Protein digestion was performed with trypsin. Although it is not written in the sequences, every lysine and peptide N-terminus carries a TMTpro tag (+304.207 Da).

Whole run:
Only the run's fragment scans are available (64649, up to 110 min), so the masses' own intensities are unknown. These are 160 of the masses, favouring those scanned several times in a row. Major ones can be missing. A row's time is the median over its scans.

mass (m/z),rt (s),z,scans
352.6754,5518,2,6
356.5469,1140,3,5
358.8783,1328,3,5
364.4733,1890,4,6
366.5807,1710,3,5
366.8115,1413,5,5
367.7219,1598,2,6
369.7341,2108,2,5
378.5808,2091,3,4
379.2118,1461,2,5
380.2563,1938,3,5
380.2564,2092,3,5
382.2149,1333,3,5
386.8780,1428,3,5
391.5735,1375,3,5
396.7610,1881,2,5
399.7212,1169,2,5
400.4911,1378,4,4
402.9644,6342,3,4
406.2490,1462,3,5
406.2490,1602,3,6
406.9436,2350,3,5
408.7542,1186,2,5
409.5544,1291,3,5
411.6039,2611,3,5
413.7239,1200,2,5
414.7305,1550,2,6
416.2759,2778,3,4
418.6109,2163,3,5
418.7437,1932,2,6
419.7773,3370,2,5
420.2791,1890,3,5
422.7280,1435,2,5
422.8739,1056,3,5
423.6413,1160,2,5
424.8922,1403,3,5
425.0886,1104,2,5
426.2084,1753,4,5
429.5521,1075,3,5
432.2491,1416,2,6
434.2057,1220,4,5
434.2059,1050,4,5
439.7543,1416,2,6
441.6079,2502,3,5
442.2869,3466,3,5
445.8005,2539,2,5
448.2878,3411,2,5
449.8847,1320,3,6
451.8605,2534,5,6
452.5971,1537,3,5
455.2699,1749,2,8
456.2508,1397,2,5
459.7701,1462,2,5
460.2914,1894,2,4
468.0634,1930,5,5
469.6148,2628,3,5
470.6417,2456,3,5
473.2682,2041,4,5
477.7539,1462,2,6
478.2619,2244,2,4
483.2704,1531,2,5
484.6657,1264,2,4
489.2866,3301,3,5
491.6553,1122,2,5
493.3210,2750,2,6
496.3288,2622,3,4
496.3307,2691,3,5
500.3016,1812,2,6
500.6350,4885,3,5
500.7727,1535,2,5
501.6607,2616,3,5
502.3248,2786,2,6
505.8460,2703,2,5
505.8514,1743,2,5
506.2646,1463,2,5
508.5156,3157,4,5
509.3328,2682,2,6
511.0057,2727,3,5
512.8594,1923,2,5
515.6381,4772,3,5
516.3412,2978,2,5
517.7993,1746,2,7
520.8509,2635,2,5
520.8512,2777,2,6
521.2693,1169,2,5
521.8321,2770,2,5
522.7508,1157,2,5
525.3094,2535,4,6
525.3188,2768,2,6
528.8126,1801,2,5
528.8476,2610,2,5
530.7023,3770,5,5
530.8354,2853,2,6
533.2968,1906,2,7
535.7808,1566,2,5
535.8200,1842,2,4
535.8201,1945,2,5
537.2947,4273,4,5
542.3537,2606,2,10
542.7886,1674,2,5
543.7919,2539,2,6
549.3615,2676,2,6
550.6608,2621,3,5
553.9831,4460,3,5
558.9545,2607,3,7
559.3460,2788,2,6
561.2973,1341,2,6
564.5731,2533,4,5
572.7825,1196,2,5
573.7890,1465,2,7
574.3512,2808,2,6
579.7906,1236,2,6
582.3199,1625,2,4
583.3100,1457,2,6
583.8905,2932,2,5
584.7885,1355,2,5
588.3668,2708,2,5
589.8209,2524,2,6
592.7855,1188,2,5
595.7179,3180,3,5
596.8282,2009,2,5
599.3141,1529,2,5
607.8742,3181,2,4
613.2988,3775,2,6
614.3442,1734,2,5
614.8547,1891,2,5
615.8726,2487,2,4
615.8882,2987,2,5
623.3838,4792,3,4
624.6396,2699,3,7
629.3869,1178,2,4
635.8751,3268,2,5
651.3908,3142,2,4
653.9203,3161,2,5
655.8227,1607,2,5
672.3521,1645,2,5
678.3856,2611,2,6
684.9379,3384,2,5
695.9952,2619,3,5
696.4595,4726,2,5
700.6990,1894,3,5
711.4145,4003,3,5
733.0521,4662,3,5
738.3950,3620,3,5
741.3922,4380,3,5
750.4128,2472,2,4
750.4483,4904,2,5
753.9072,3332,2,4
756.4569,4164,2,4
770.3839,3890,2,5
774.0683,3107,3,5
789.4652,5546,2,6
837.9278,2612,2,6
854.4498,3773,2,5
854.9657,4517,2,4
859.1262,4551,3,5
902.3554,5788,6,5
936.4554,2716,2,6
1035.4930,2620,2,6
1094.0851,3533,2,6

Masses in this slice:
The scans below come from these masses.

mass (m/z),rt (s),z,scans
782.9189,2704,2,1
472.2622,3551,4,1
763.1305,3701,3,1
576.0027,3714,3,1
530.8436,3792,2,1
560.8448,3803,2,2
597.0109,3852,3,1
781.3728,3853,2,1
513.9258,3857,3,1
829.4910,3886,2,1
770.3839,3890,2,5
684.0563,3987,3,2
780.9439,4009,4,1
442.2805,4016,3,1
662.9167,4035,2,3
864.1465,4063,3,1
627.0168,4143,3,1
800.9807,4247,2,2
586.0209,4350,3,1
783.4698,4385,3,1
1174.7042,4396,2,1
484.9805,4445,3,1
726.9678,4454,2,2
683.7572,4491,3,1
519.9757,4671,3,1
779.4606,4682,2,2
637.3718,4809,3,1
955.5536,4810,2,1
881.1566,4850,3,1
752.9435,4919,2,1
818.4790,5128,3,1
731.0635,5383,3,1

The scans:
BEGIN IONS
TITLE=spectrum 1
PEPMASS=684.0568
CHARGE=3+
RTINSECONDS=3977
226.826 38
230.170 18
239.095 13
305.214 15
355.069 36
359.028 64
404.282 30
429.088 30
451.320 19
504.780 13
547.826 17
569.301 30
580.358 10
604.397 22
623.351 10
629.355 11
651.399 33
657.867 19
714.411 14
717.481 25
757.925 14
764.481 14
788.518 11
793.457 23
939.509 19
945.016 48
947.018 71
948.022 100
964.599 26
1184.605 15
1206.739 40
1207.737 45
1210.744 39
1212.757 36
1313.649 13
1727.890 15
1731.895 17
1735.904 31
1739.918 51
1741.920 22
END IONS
Likeliest peptide: KENNYGLSITFR, 0.90
Fragment ions:
305.214  cleaved tag
547.826  b4^2
623.351  y5
629.355  b5^2
657.867  b6^2
714.411  b7^2
757.925  b8^2
793.457  y7
1184.605  y10
1313.649  y11
Probably mixed in: VSLIAEK (2+, m/z 684.44): y1 451.320, b3 604.397, y3 651.399, b4 717.481, y4 764.481, b5 788.518, y6 964.599

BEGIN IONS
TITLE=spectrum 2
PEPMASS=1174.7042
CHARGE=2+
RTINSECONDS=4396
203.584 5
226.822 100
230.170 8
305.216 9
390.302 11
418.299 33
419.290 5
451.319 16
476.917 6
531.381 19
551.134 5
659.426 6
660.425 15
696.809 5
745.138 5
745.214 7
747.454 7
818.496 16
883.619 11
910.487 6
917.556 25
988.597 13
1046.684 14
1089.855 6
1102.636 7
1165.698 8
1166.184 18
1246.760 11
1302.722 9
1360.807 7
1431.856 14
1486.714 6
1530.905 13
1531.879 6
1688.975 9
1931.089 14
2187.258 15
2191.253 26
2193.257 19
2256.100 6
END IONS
Likeliest peptide: LIESAVANAEYKK, 0.99
Fragment ions:
305.216  cleaved tag
390.302  a1
418.299  b1
451.319  y1
531.381  b2
660.425  b3
747.454  b4
818.496  b5
883.619  y2
917.556  b6
988.597  b7
1046.684  y3
1102.636  b8
1165.698  precursor-18^2
1166.184  precursor-17^2
1246.760  y5
1302.722  b10
1360.807  y6
1431.856  y7
1530.905  y8
1688.975  y10
1931.089  y12

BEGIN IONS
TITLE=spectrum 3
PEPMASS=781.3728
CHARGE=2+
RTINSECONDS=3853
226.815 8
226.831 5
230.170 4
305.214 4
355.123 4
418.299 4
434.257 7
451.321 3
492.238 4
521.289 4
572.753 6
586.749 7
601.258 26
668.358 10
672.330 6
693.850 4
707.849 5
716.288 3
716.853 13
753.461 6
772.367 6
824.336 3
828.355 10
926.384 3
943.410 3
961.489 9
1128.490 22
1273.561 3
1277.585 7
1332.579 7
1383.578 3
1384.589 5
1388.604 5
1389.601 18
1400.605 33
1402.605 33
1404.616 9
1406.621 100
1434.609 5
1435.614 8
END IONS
Likeliest peptide: EGQNLDFVGGAE with a sodium ion in place of a proton (+21.982 Da); the site is not settled, 0.40
Fragment ions:
305.214  cleaved tag
355.123  y4
434.257  b1
601.258  y6
716.288  y7
772.367  precursor-18^2
926.384  y9-17
943.410  y9
961.489  b6
1128.490  y11

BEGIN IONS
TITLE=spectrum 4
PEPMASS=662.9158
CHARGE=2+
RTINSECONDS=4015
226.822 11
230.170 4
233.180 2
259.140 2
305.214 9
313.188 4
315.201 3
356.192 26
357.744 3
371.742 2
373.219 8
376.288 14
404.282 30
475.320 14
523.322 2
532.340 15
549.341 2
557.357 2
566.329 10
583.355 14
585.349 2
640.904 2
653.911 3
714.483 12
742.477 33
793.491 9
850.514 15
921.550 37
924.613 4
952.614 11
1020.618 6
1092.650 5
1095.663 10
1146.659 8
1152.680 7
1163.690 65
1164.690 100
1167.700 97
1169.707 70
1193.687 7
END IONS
Likeliest peptide: VAGPIPLPTR, 0.99
Fragment ions:
259.140  y2-17
305.214  cleaved tag
356.192  y3-17
373.219  y3
376.288  a1
404.282  b1
475.320  b2
532.340  b3
566.329  y5-17
583.355  y5
653.911  precursor-18^2
714.483  a5
742.477  b5
793.491  y7
850.514  y8
921.550  y9
924.613  a7
952.614  b7

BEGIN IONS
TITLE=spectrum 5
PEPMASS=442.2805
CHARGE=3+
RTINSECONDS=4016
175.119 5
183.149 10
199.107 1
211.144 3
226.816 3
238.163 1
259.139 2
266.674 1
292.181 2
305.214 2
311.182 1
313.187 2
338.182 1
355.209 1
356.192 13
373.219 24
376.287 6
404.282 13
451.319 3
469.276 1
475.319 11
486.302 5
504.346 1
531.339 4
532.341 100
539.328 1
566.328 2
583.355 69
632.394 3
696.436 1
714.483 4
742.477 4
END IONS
The same neutral mass as scan 4, in a different charge state and at about the same time. The peaks in common include scan 4's b1, b2, b3, b5, y3 and y5.
Likeliest peptide: VAGPIPLPTR, 0.99
Fragment ions:
175.119  y1
183.149  int PI-28
199.107  int PT
211.144  int PI
259.139  y2-17
292.181  y5^2
305.214  cleaved tag
355.209  y3-18
356.192  y3-17
373.219  y3
376.287  a1
404.282  b1
469.276  y4-17
475.319  b2
486.302  y4
504.346  a3
532.341  b3
566.328  y5-17
583.355  y5
696.436  y6
714.483  a5
742.477  b5

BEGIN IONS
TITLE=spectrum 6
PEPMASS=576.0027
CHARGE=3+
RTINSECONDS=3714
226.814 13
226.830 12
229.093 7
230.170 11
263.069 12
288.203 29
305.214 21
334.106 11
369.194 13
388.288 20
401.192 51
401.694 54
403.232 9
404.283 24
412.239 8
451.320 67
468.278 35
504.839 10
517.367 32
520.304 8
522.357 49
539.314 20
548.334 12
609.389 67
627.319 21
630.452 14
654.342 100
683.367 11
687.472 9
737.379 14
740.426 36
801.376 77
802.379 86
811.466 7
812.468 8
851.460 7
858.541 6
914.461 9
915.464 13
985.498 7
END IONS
Likeliest peptide: VLLGNGQISHDLR, 0.90
Fragment ions:
288.203  y2
305.214  cleaved tag
403.232  y3
404.283  b1
517.367  b2
627.319  y5
630.452  b3
687.472  b4
858.541  b6
Probably mixed in: YADM(ox)LAMSAK (3+, m/z 575.64): y1 451.320, y2 522.357, b2 539.314, y3 609.389, b3 654.342, y4 740.426, b4 801.376, y5 811.466, b5 914.461, b6 985.498

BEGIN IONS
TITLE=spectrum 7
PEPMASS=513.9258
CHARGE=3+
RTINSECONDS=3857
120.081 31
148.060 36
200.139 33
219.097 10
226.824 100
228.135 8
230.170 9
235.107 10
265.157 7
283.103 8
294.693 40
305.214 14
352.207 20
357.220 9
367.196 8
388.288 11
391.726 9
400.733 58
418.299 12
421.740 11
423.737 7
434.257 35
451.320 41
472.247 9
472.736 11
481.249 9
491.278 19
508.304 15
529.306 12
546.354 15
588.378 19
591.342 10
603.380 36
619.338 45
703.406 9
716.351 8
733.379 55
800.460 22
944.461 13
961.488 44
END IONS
Likeliest peptide: EGQNLDFVGGAE, 0.99
Fragment ions:
120.081  imm. F
148.060  y1
219.097  y2
305.214  cleaved tag
434.257  b1
491.278  b2
591.342  a3
619.338  b3
716.351  b4-17
733.379  b4
944.461  b6-17
961.488  b6

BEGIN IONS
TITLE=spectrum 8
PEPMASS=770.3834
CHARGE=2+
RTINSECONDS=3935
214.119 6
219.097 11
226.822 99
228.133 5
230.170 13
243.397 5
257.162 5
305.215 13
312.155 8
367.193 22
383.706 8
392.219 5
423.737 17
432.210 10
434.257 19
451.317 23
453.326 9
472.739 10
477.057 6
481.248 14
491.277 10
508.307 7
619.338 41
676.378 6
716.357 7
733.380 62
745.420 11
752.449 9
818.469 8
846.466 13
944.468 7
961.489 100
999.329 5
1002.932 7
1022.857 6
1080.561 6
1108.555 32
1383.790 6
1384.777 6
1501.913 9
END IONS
The same neutral mass as scan 7, at another charge. Recurring here: that scan's b1, b2, b3, b4, b6 and y2.
Likeliest peptide: EGQNLDFVGGAE, 0.99
Fragment ions:
214.119  int VGG
219.097  y2
228.133  int NL
305.215  cleaved tag
432.210  y5
434.257  b1
491.277  b2
619.338  b3
716.357  b4-17
733.380  b4
818.469  a5
846.466  b5
944.468  b6-17
961.489  b6
1080.561  a7
1108.555  b7

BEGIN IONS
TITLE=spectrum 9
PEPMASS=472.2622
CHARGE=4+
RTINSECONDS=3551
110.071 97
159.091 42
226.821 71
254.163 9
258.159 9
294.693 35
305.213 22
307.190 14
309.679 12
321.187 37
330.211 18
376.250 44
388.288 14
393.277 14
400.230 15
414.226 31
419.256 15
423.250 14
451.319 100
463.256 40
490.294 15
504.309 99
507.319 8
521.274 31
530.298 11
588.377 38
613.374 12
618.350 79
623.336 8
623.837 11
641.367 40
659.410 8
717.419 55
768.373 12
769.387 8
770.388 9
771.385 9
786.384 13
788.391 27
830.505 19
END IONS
Likeliest peptide: AQHWVDWAHK, 0.99
Fragment ions:
110.071  imm. H
159.091  imm. W
294.693  y2^2
305.213  cleaved tag
321.187  b3^2
330.211  y3^2
376.250  b1
414.226  b4^2
423.250  y4^2
451.319  y1
504.309  b2
521.274  b6^2
530.298  y6^2
588.377  y2
613.374  a3
623.336  y7^2
623.837  y7^2 M+1
641.367  b3
659.410  y3

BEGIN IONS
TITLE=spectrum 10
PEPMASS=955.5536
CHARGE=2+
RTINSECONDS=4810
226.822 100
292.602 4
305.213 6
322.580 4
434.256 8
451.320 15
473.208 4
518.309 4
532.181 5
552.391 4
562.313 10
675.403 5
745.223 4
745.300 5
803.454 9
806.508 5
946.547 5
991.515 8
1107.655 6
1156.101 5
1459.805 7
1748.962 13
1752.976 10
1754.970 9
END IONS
Likeliest peptide: EQLQGMLQNLK, 0.99
Fragment ions:
305.213  cleaved tag
434.256  b1
451.320  y1
562.313  b2
675.403  b3
803.454  b4
806.508  y4
946.547  precursor-18^2
991.515  b6
1107.655  y7
1459.805  b10

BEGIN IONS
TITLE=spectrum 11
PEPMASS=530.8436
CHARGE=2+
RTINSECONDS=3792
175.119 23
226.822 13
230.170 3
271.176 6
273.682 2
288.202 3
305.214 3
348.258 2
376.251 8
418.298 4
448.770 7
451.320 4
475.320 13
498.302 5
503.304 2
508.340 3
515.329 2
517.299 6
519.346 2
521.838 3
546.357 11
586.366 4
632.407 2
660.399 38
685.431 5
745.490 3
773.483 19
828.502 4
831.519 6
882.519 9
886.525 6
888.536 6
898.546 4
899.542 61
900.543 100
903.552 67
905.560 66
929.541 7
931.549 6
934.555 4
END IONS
Likeliest peptide: AVANLLR, 0.99
Fragment ions:
175.119  y1
271.176  y2-17
288.202  y2
305.214  cleaved tag
348.258  a1
376.251  b1
475.320  b2
498.302  y4-17
515.329  y4
521.838  precursor-18^2
546.357  b3
586.366  y5
632.407  a4
660.399  b4
685.431  y6
745.490  a5
773.483  b5

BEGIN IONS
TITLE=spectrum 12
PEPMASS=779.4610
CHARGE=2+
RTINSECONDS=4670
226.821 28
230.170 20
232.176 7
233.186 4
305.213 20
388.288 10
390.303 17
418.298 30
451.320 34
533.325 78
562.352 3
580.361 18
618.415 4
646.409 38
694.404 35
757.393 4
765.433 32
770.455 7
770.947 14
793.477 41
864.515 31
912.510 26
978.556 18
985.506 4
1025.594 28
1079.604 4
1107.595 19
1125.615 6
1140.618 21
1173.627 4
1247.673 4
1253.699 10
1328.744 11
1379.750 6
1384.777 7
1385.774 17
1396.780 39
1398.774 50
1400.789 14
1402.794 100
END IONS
Likeliest peptide: LDLFANEK, 0.99
Fragment ions:
305.213  cleaved tag
390.303  a1
418.298  b1
451.320  y1
533.325  b2
562.352  y2-18
580.361  y2
618.415  a3
646.409  b3
694.404  y3
770.455  precursor-18^2
770.947  precursor-17^2
793.477  b4
864.515  b5
912.510  y5
978.556  b6
1025.594  y6
1079.604  a7
1107.595  b7
1140.618  y7

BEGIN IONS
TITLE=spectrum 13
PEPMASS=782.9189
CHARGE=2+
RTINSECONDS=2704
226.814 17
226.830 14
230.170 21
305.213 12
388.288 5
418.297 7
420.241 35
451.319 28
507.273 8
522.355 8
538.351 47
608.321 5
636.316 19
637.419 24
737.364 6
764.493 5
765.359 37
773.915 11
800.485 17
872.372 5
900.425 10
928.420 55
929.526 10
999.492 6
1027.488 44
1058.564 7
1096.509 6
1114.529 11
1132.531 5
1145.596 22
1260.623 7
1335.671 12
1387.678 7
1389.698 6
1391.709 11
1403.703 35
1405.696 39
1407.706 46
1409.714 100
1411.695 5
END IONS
Likeliest peptide: DSQ(deam)EYVSK, 0.99
Fragment ions:
305.213  cleaved tag
420.241  b1
451.319  y1
507.273  b2
538.351  y2
608.321  a3
636.316  b3
637.419  y3
737.364  a4
765.359  b4
773.915  precursor-18^2
800.485  y4
900.425  a5
928.420  b5
929.526  y5
999.492  a6
1027.488  b6
1058.564  y6
1096.509  b7-18
1114.529  b7
1145.596  y7

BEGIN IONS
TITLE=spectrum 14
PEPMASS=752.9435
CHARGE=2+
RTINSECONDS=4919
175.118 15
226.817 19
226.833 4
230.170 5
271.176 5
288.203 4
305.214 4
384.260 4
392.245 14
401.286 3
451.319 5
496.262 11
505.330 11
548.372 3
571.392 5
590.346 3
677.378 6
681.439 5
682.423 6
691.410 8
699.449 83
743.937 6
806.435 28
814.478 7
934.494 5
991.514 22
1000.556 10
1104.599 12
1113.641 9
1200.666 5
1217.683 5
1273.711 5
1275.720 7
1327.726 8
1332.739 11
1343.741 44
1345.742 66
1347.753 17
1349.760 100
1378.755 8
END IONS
Likeliest peptide: SLWDQGIILR, 0.99
Fragment ions:
175.118  y1
271.176  y2-17
288.203  y2
305.214  cleaved tag
384.260  y3-17
392.245  b1
401.286  y3
505.330  b2
571.392  y5
682.423  y6-17
691.410  b3
699.449  y6
743.937  precursor-18^2
806.435  b4
814.478  y7
934.494  b5
991.514  b6
1000.556  y8
1104.599  b7
1113.641  y9
1200.666  b8-17
1217.683  b8

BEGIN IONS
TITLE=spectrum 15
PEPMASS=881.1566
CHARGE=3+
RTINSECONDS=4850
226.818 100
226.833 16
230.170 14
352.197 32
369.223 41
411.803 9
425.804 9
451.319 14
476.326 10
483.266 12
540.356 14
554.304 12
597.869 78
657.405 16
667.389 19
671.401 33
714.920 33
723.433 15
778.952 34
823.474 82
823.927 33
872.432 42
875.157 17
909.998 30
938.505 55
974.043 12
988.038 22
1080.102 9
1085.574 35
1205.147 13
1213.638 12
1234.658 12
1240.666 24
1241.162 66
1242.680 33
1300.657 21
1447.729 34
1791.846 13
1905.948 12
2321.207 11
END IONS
Likeliest peptide: KLTQDFSQFDGVLANPPR, 0.99
Fragment ions:
352.197  y3-17
369.223  y3
425.804  b2^2
476.326  b3^2
483.266  y4
540.356  b4^2
554.304  y5
597.869  b5^2
667.389  y6
671.401  b6^2
714.920  b7^2
778.952  b8^2
823.474  y8
875.157  precursor-18^3
909.998  b10^2
938.505  y9
988.038  b12^2
1080.102  b14^2
1085.574  y10
1213.638  y11
1300.657  y12
1447.729  y13
1791.846  y16

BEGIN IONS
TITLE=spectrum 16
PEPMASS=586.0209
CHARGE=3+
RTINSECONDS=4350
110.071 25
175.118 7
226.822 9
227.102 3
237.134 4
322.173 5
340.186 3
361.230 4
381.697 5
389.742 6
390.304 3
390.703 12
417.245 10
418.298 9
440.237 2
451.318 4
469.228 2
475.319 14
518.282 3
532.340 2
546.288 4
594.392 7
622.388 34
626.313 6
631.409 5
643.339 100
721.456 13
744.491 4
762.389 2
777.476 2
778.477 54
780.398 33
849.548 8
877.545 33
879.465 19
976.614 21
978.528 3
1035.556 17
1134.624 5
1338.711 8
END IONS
Likeliest peptide: VAGVIPDYSVK, 0.90
Fragment ions:
451.318  y1
475.319  b2
532.340  b3
631.409  b4
744.491  b5
Probably mixed in: IGFVGVVHPELER (3+, m/z 586.01): y1 175.118, y3 417.245, y4 546.288, b3 622.388, y5 643.339, b4 721.456, b5 778.477, y6 780.398, b6 877.545, y7 879.465, b7 976.614, y8 978.528, y9 1035.556, y10 1134.624, y12 1338.711

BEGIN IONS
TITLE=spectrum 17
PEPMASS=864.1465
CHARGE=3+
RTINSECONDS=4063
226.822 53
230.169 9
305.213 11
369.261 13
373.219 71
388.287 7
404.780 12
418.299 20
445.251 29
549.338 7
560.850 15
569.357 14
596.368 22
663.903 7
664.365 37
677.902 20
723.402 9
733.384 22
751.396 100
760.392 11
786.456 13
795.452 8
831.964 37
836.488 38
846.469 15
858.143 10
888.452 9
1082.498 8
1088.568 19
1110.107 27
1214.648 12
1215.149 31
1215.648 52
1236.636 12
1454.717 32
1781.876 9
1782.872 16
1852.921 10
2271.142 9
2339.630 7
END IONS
Likeliest peptide: KAPAGSAYFSLQTVDQAAR picked at isotope +1, 0.99
Fragment ions:
305.213  cleaved tag
369.261  b1^2
404.780  b2^2
445.251  y4
560.850  b6^2
596.368  b7^2
677.902  b8^2
760.392  y7
858.143  precursor-17^3
888.452  y8
1088.568  y10
1781.876  y17
1782.872  y17 M+1
1852.921  y18

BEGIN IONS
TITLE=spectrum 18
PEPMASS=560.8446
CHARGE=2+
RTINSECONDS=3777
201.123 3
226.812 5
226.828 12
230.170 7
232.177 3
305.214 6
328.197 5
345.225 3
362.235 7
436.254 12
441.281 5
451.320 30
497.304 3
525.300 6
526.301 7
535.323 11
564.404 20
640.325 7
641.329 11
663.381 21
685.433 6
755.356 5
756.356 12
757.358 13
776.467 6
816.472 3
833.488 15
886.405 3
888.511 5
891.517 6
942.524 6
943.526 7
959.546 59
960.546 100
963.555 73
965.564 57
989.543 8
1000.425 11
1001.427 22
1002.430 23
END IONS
Likeliest peptide: MVQIGIR, 0.90
Fragment ions:
305.214  cleaved tag
328.197  y3-17
345.225  y3
436.254  b1
441.281  y4-17
535.323  b2
663.381  b3
685.433  y6
776.467  b4
833.488  b5

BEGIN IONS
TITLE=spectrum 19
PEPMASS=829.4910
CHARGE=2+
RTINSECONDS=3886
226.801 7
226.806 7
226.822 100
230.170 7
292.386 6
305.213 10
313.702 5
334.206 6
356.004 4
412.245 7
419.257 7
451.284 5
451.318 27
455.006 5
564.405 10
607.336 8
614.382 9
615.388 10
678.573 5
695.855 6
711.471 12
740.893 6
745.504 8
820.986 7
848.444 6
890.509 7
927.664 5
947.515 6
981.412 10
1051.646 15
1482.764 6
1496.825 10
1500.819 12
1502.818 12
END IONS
Likeliest peptide: NSTPSGVFLK, 0.99
Fragment ions:
305.213  cleaved tag
419.257  b1
451.318  y1
564.405  y2
607.336  b3
711.471  y3
820.986  precursor-17^2
848.444  b6
947.515  b7
1051.646  y7

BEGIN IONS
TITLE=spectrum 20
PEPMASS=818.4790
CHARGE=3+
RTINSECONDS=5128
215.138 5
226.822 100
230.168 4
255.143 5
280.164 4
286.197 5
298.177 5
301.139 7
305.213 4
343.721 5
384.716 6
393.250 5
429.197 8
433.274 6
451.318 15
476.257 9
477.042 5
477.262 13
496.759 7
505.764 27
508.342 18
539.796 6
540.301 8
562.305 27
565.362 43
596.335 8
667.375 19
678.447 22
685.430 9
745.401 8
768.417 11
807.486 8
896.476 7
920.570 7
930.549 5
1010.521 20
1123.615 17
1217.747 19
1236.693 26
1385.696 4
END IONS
Likeliest peptide: QYATQNIIPVTLELGGK, 0.99
Fragment ions:
215.138  int TL
280.164  int PVT-18
298.177  int PVT
305.213  cleaved tag
433.274  b1
451.318  y1
508.342  y2
540.301  int PVTLE
565.362  y3
596.335  b2
667.375  b3
678.447  y4
768.417  b4
807.486  y5
896.476  b5
920.570  y6
1010.521  b6
1123.615  b7
1217.747  y9
1236.693  b8

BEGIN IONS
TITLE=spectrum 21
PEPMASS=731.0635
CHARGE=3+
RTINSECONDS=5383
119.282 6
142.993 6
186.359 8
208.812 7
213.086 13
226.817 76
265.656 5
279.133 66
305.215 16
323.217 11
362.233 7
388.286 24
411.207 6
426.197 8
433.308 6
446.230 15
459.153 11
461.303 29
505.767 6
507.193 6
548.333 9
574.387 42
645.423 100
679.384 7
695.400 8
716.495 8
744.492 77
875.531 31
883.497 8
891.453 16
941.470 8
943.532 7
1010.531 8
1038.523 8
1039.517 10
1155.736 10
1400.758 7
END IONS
Likeliest peptide: GVLAVMPDMDKFPY, 0.99
Fragment ions:
213.086  int PD
279.133  y2
305.215  cleaved tag
362.233  b1
426.197  y3
433.308  a2
459.153  int PDMD
461.303  b2
548.333  int DK
574.387  b3
645.423  b4
695.400  int DKF
716.495  a5
744.492  b5
875.531  b6
883.497  b11^2
891.453  int PDMDK
1038.523  int PDMDKF

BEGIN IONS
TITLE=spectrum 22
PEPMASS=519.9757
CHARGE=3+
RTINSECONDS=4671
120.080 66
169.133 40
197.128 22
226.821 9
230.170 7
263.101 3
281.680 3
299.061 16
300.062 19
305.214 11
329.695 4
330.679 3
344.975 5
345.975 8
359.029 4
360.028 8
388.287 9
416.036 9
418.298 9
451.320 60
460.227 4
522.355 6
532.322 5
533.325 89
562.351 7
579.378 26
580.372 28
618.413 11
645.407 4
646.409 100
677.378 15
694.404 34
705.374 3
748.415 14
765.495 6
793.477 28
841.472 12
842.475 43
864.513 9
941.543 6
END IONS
The same neutral mass as scan 12, in a different charge state and at about the same time. Recurring here: that scan's b1, b2, b3, b4, b5, y1 and y3.
Likeliest peptide: LDLFANEK, 0.99
Fragment ions:
120.080  imm. F
281.680  y2-18^2
305.214  cleaved tag
418.298  b1
451.320  y1
533.325  b2
562.351  y2-18
618.413  a3
646.409  b3
677.378  y3-17
694.404  y3
748.415  y4-17
793.477  b4
864.513  b5

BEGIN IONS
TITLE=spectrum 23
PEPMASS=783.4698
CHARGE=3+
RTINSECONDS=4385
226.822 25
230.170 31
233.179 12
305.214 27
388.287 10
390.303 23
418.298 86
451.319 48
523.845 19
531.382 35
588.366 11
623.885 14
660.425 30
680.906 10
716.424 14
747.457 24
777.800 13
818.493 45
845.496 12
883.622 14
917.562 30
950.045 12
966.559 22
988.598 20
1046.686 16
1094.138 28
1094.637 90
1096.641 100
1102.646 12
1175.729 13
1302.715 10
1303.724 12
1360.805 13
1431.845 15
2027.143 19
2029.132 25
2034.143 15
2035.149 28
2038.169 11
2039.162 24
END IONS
The same neutral mass as scan 2, in a different charge state and at about the same time. Shared peaks include scan 2's b7, b8, b10, y1, y2, y3, y6 and y7.
Likeliest peptide: LIESAVANAEYKK, 0.99
Fragment ions:
305.214  cleaved tag
390.303  a1
418.298  b1
451.319  y1
523.845  y3^2
531.382  b2
588.366  y4^2
623.885  y5^2
660.425  b3
680.906  y6^2
716.424  y7^2
747.457  b4
777.800  precursor-17^3
818.493  b5
883.622  y2
917.562  b6
988.598  b7
1046.686  y3
1102.646  b8
1175.729  y4
1302.715  b10
1303.724  b10 M+1
1360.805  y6
1431.845  y7

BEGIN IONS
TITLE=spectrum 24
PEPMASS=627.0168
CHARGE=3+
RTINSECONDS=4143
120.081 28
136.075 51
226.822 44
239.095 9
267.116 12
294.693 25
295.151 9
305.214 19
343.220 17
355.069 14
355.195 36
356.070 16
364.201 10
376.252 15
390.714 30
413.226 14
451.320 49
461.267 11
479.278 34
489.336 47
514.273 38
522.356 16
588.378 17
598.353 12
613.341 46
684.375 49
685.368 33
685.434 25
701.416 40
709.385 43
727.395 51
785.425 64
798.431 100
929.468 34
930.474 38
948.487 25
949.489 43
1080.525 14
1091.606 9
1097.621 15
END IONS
Likeliest peptide: AIPDFGSAMPHK, 0.99
Fragment ions:
120.081  imm. F
294.693  y2^2
305.214  cleaved tag
343.220  y3^2
376.252  b1
451.320  y1
489.336  b2
588.378  y2
685.434  y3
701.416  b4
Probably mixed in: SSFTAMYTAVTTHR (3+, m/z 626.32): y3 413.226, b2 479.278, y4 514.273, y5 613.341, y6 684.375, b4 727.395, y7 785.425, b5 798.431, b6 929.468, y8 948.487

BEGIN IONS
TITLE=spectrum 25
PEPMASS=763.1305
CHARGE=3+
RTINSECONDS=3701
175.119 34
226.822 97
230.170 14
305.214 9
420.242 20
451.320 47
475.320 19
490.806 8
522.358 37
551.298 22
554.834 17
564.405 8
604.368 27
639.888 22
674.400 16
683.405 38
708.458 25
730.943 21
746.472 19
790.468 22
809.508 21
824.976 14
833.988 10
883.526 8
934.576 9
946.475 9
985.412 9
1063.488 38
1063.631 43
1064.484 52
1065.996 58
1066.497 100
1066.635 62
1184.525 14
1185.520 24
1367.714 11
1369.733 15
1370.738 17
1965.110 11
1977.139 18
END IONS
Likeliest peptide: DQKGAVASLTSVAK, 0.99
Fragment ions:
305.214  cleaved tag
420.242  b1
451.320  y1
490.806  b3^2
522.358  y2
554.834  b5^2
604.368  b6^2
639.888  b7^2
674.400  b8-18^2
683.405  b8^2
708.458  y4
730.943  b9-18^2
790.468  b10^2
809.508  y5
824.976  b11-18^2
833.988  b11^2
883.526  b12^2
934.576  y13^2
1063.631  y8-17

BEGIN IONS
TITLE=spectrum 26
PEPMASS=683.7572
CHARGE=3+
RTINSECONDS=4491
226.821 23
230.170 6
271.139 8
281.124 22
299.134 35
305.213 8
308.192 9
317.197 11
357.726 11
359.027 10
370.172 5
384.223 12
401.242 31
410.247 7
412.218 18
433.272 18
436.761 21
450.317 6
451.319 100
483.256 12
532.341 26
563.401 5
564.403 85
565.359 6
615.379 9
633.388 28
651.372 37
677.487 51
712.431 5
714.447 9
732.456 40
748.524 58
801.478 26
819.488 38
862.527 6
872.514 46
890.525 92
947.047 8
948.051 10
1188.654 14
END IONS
Likeliest peptide: QVTVSAPSNIALIK, 0.99
Fragment ions:
281.124  int PSN-18
299.134  int PSN
305.213  cleaved tag
370.172  int APSN
412.218  int PSNI
433.272  b1
451.319  y1
483.256  int PSNIA
532.341  b2
564.403  y2
615.379  b3-18
633.388  b3
677.487  y3
714.447  b4-18
732.456  b4
748.524  y4
801.478  b5-18
819.488  b5
862.527  a6
872.514  b6-18
890.525  b6
1188.654  b9

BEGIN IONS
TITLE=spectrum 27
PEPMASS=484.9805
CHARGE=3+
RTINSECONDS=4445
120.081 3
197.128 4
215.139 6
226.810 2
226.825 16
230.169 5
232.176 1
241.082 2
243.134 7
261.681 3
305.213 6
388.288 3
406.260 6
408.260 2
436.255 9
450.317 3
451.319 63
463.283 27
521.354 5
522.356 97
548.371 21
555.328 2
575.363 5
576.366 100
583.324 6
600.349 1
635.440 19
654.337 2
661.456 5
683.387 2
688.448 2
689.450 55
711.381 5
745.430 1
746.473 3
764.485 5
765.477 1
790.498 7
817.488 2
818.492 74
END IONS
Likeliest peptide: TGLLEIAK, 0.75 / TGLLELAK, 0.25
The I/L forms fit the peaks equally well.
Fragment ions (first sequence):
215.139  int LE-28
243.134  int LE
261.681  y2^2
305.213  cleaved tag
406.260  b1
451.319  y1
463.283  b2
522.356  y2
548.371  a3
576.366  b3
635.440  y3
661.456  a4
689.450  b4
746.473  y4-18
764.485  y4
790.498  a5
818.492  b5

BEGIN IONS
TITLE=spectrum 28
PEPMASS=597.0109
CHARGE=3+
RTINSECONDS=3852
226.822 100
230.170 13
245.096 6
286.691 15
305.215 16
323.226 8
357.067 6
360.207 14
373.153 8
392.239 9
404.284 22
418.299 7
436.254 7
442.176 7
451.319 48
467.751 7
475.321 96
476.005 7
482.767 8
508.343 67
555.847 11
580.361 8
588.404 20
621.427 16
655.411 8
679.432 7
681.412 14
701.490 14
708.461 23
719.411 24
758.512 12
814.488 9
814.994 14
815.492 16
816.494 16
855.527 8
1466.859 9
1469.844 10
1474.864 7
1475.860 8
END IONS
Likeliest peptide: VAPM(ox)QSFSLGK, 0.99
Fragment ions:
245.096  int PM(ox)
305.215  cleaved tag
373.153  int PM(ox)Q
404.284  b1
451.319  y1
475.321  b2
508.343  y2
621.427  y3
655.411  b4-64
708.461  y4
719.411  b4
855.527  y5

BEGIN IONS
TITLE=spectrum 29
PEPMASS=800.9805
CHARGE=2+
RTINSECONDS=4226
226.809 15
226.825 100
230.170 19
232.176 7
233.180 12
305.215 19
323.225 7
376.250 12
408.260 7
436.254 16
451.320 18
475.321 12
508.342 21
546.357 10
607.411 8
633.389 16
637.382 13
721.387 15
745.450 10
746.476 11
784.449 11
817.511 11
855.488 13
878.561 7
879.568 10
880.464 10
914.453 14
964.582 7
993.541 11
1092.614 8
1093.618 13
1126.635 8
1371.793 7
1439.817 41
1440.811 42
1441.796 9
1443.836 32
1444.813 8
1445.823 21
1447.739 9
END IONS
Likeliest peptide: AVASIAFGEK, 0.90 / AVASIAFEGK, 0.05
These differ by one swap of neighbours.
Fragment ions (first sequence):
305.215  cleaved tag
376.250  b1
451.320  y1
475.321  b2
546.357  b3
633.389  b4
637.382  y3
746.476  b5
784.449  y4
817.511  b6
855.488  y5
964.582  b7
1126.635  y8

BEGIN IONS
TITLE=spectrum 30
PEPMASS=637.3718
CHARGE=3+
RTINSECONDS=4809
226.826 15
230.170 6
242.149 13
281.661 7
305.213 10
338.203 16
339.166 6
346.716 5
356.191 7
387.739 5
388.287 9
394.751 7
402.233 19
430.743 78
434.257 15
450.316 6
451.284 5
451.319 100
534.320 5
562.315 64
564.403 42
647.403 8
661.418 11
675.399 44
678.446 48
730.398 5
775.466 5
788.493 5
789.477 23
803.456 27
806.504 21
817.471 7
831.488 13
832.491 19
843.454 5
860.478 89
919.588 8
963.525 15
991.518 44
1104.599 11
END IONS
Same neutral mass as scan 10, at another charge and at about the same time. Shared peaks include that scan's b1, b2, b3, b4, b6, y1 and y4.
Likeliest peptide: EQLQGMLQNLK, 0.99
Fragment ions:
242.149  int QL
305.213  cleaved tag
356.191  int LQN
434.257  b1
451.319  y1
534.320  a2
562.315  b2
564.403  y2
647.403  a3
661.418  y3-17
675.399  b3
678.446  y3
775.466  a4
788.493  y4-18
789.477  y4-17
803.456  b4
806.504  y4
843.454  b5-17
860.478  b5
919.588  y5
963.525  a6
991.518  b6
1104.599  b7

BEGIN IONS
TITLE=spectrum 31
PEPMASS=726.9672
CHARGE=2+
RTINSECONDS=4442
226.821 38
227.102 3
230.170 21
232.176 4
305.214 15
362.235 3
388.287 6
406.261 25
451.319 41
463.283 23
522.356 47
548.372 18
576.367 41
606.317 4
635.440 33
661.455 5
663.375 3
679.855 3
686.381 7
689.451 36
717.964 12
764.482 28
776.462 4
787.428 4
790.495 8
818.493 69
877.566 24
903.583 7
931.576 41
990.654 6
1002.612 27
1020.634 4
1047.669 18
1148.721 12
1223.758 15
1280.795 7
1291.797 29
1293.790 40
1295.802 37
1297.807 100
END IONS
Likeliest peptide: TGLLEIAK, 0.75 / TGLLELAK, 0.25
The I/L forms fit the peaks equally well.
Fragment ions (first sequence):
305.214  cleaved tag
406.261  b1
451.319  y1
463.283  b2
522.356  y2
548.372  a3
576.367  b3
635.440  y3
661.455  a4
689.451  b4
717.964  precursor-18^2
764.482  y4
790.495  a5
818.493  b5
877.566  y5
903.583  a6
931.576  b6
990.654  y6
1002.612  b7
1047.669  y7

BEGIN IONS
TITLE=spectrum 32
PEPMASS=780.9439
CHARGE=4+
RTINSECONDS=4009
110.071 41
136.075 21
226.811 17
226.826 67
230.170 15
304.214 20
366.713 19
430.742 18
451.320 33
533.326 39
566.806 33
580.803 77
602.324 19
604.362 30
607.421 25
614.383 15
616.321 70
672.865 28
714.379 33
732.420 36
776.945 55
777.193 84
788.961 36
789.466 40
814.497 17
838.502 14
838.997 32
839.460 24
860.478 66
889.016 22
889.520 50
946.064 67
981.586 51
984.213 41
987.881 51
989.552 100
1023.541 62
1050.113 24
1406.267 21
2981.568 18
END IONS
Likeliest peptide: LDAQQYHALTVGDKGTLSYK, 0.99
Fragment ions:
110.071  imm. H
136.075  imm. Y
451.320  y1
533.326  b2
580.803  b7^2
604.362  b3
614.383  y2
616.321  b8^2
672.865  b9^2
714.379  b10-18^2
732.420  b4
788.961  y9^2
789.466  y9^2 M+1
814.497  y4
838.502  y10^2
860.478  b5
889.016  y11^2
1023.541  b6

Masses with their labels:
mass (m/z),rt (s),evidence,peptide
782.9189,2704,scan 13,DSQ(deam)EYVSK
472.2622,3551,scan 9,AQHWVDWAHK
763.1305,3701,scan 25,DQKGAVASLTSVAK
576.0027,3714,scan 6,VLLGNGQISHDLR
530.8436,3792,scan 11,AVANLLR
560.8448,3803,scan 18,MVQIGIR
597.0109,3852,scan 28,VAPM(ox)QSFSLGK
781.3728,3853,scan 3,EGQNLDFVGGAE + a sodium ion in place of a proton (+21.982 Da) (site open) (only a guess)
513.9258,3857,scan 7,EGQNLDFVGGAE
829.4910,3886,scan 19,NSTPSGVFLK
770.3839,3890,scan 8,EGQNLDFVGGAE
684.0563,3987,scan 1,KENNYGLSITFR
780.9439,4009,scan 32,LDAQQYHALTVGDKGTLSYK
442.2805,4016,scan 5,VAGPIPLPTR
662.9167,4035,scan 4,VAGPIPLPTR
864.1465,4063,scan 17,KAPAGSAYFSLQTVDQAAR picked at isotope +1
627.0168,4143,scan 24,AIPDFGSAMPHK
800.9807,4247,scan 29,AVASIAFGEK
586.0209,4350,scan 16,VAGVIPDYSVK
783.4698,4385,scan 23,LIESAVANAEYKK
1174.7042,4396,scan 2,LIESAVANAEYKK
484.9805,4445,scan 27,TGLLEIAK (I or L uncertain)
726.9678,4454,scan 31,TGLLEIAK (I or L uncertain)
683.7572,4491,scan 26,QVTVSAPSNIALIK
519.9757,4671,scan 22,LDLFANEK
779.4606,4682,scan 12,LDLFANEK
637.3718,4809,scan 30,EQLQGMLQNLK
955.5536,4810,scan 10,EQLQGMLQNLK
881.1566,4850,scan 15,KLTQDFSQFDGVLANPPR
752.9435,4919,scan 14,SLWDQGIILR
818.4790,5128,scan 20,QYATQNIIPVTLELGGK
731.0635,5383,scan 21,GVLAVMPDMDKFPY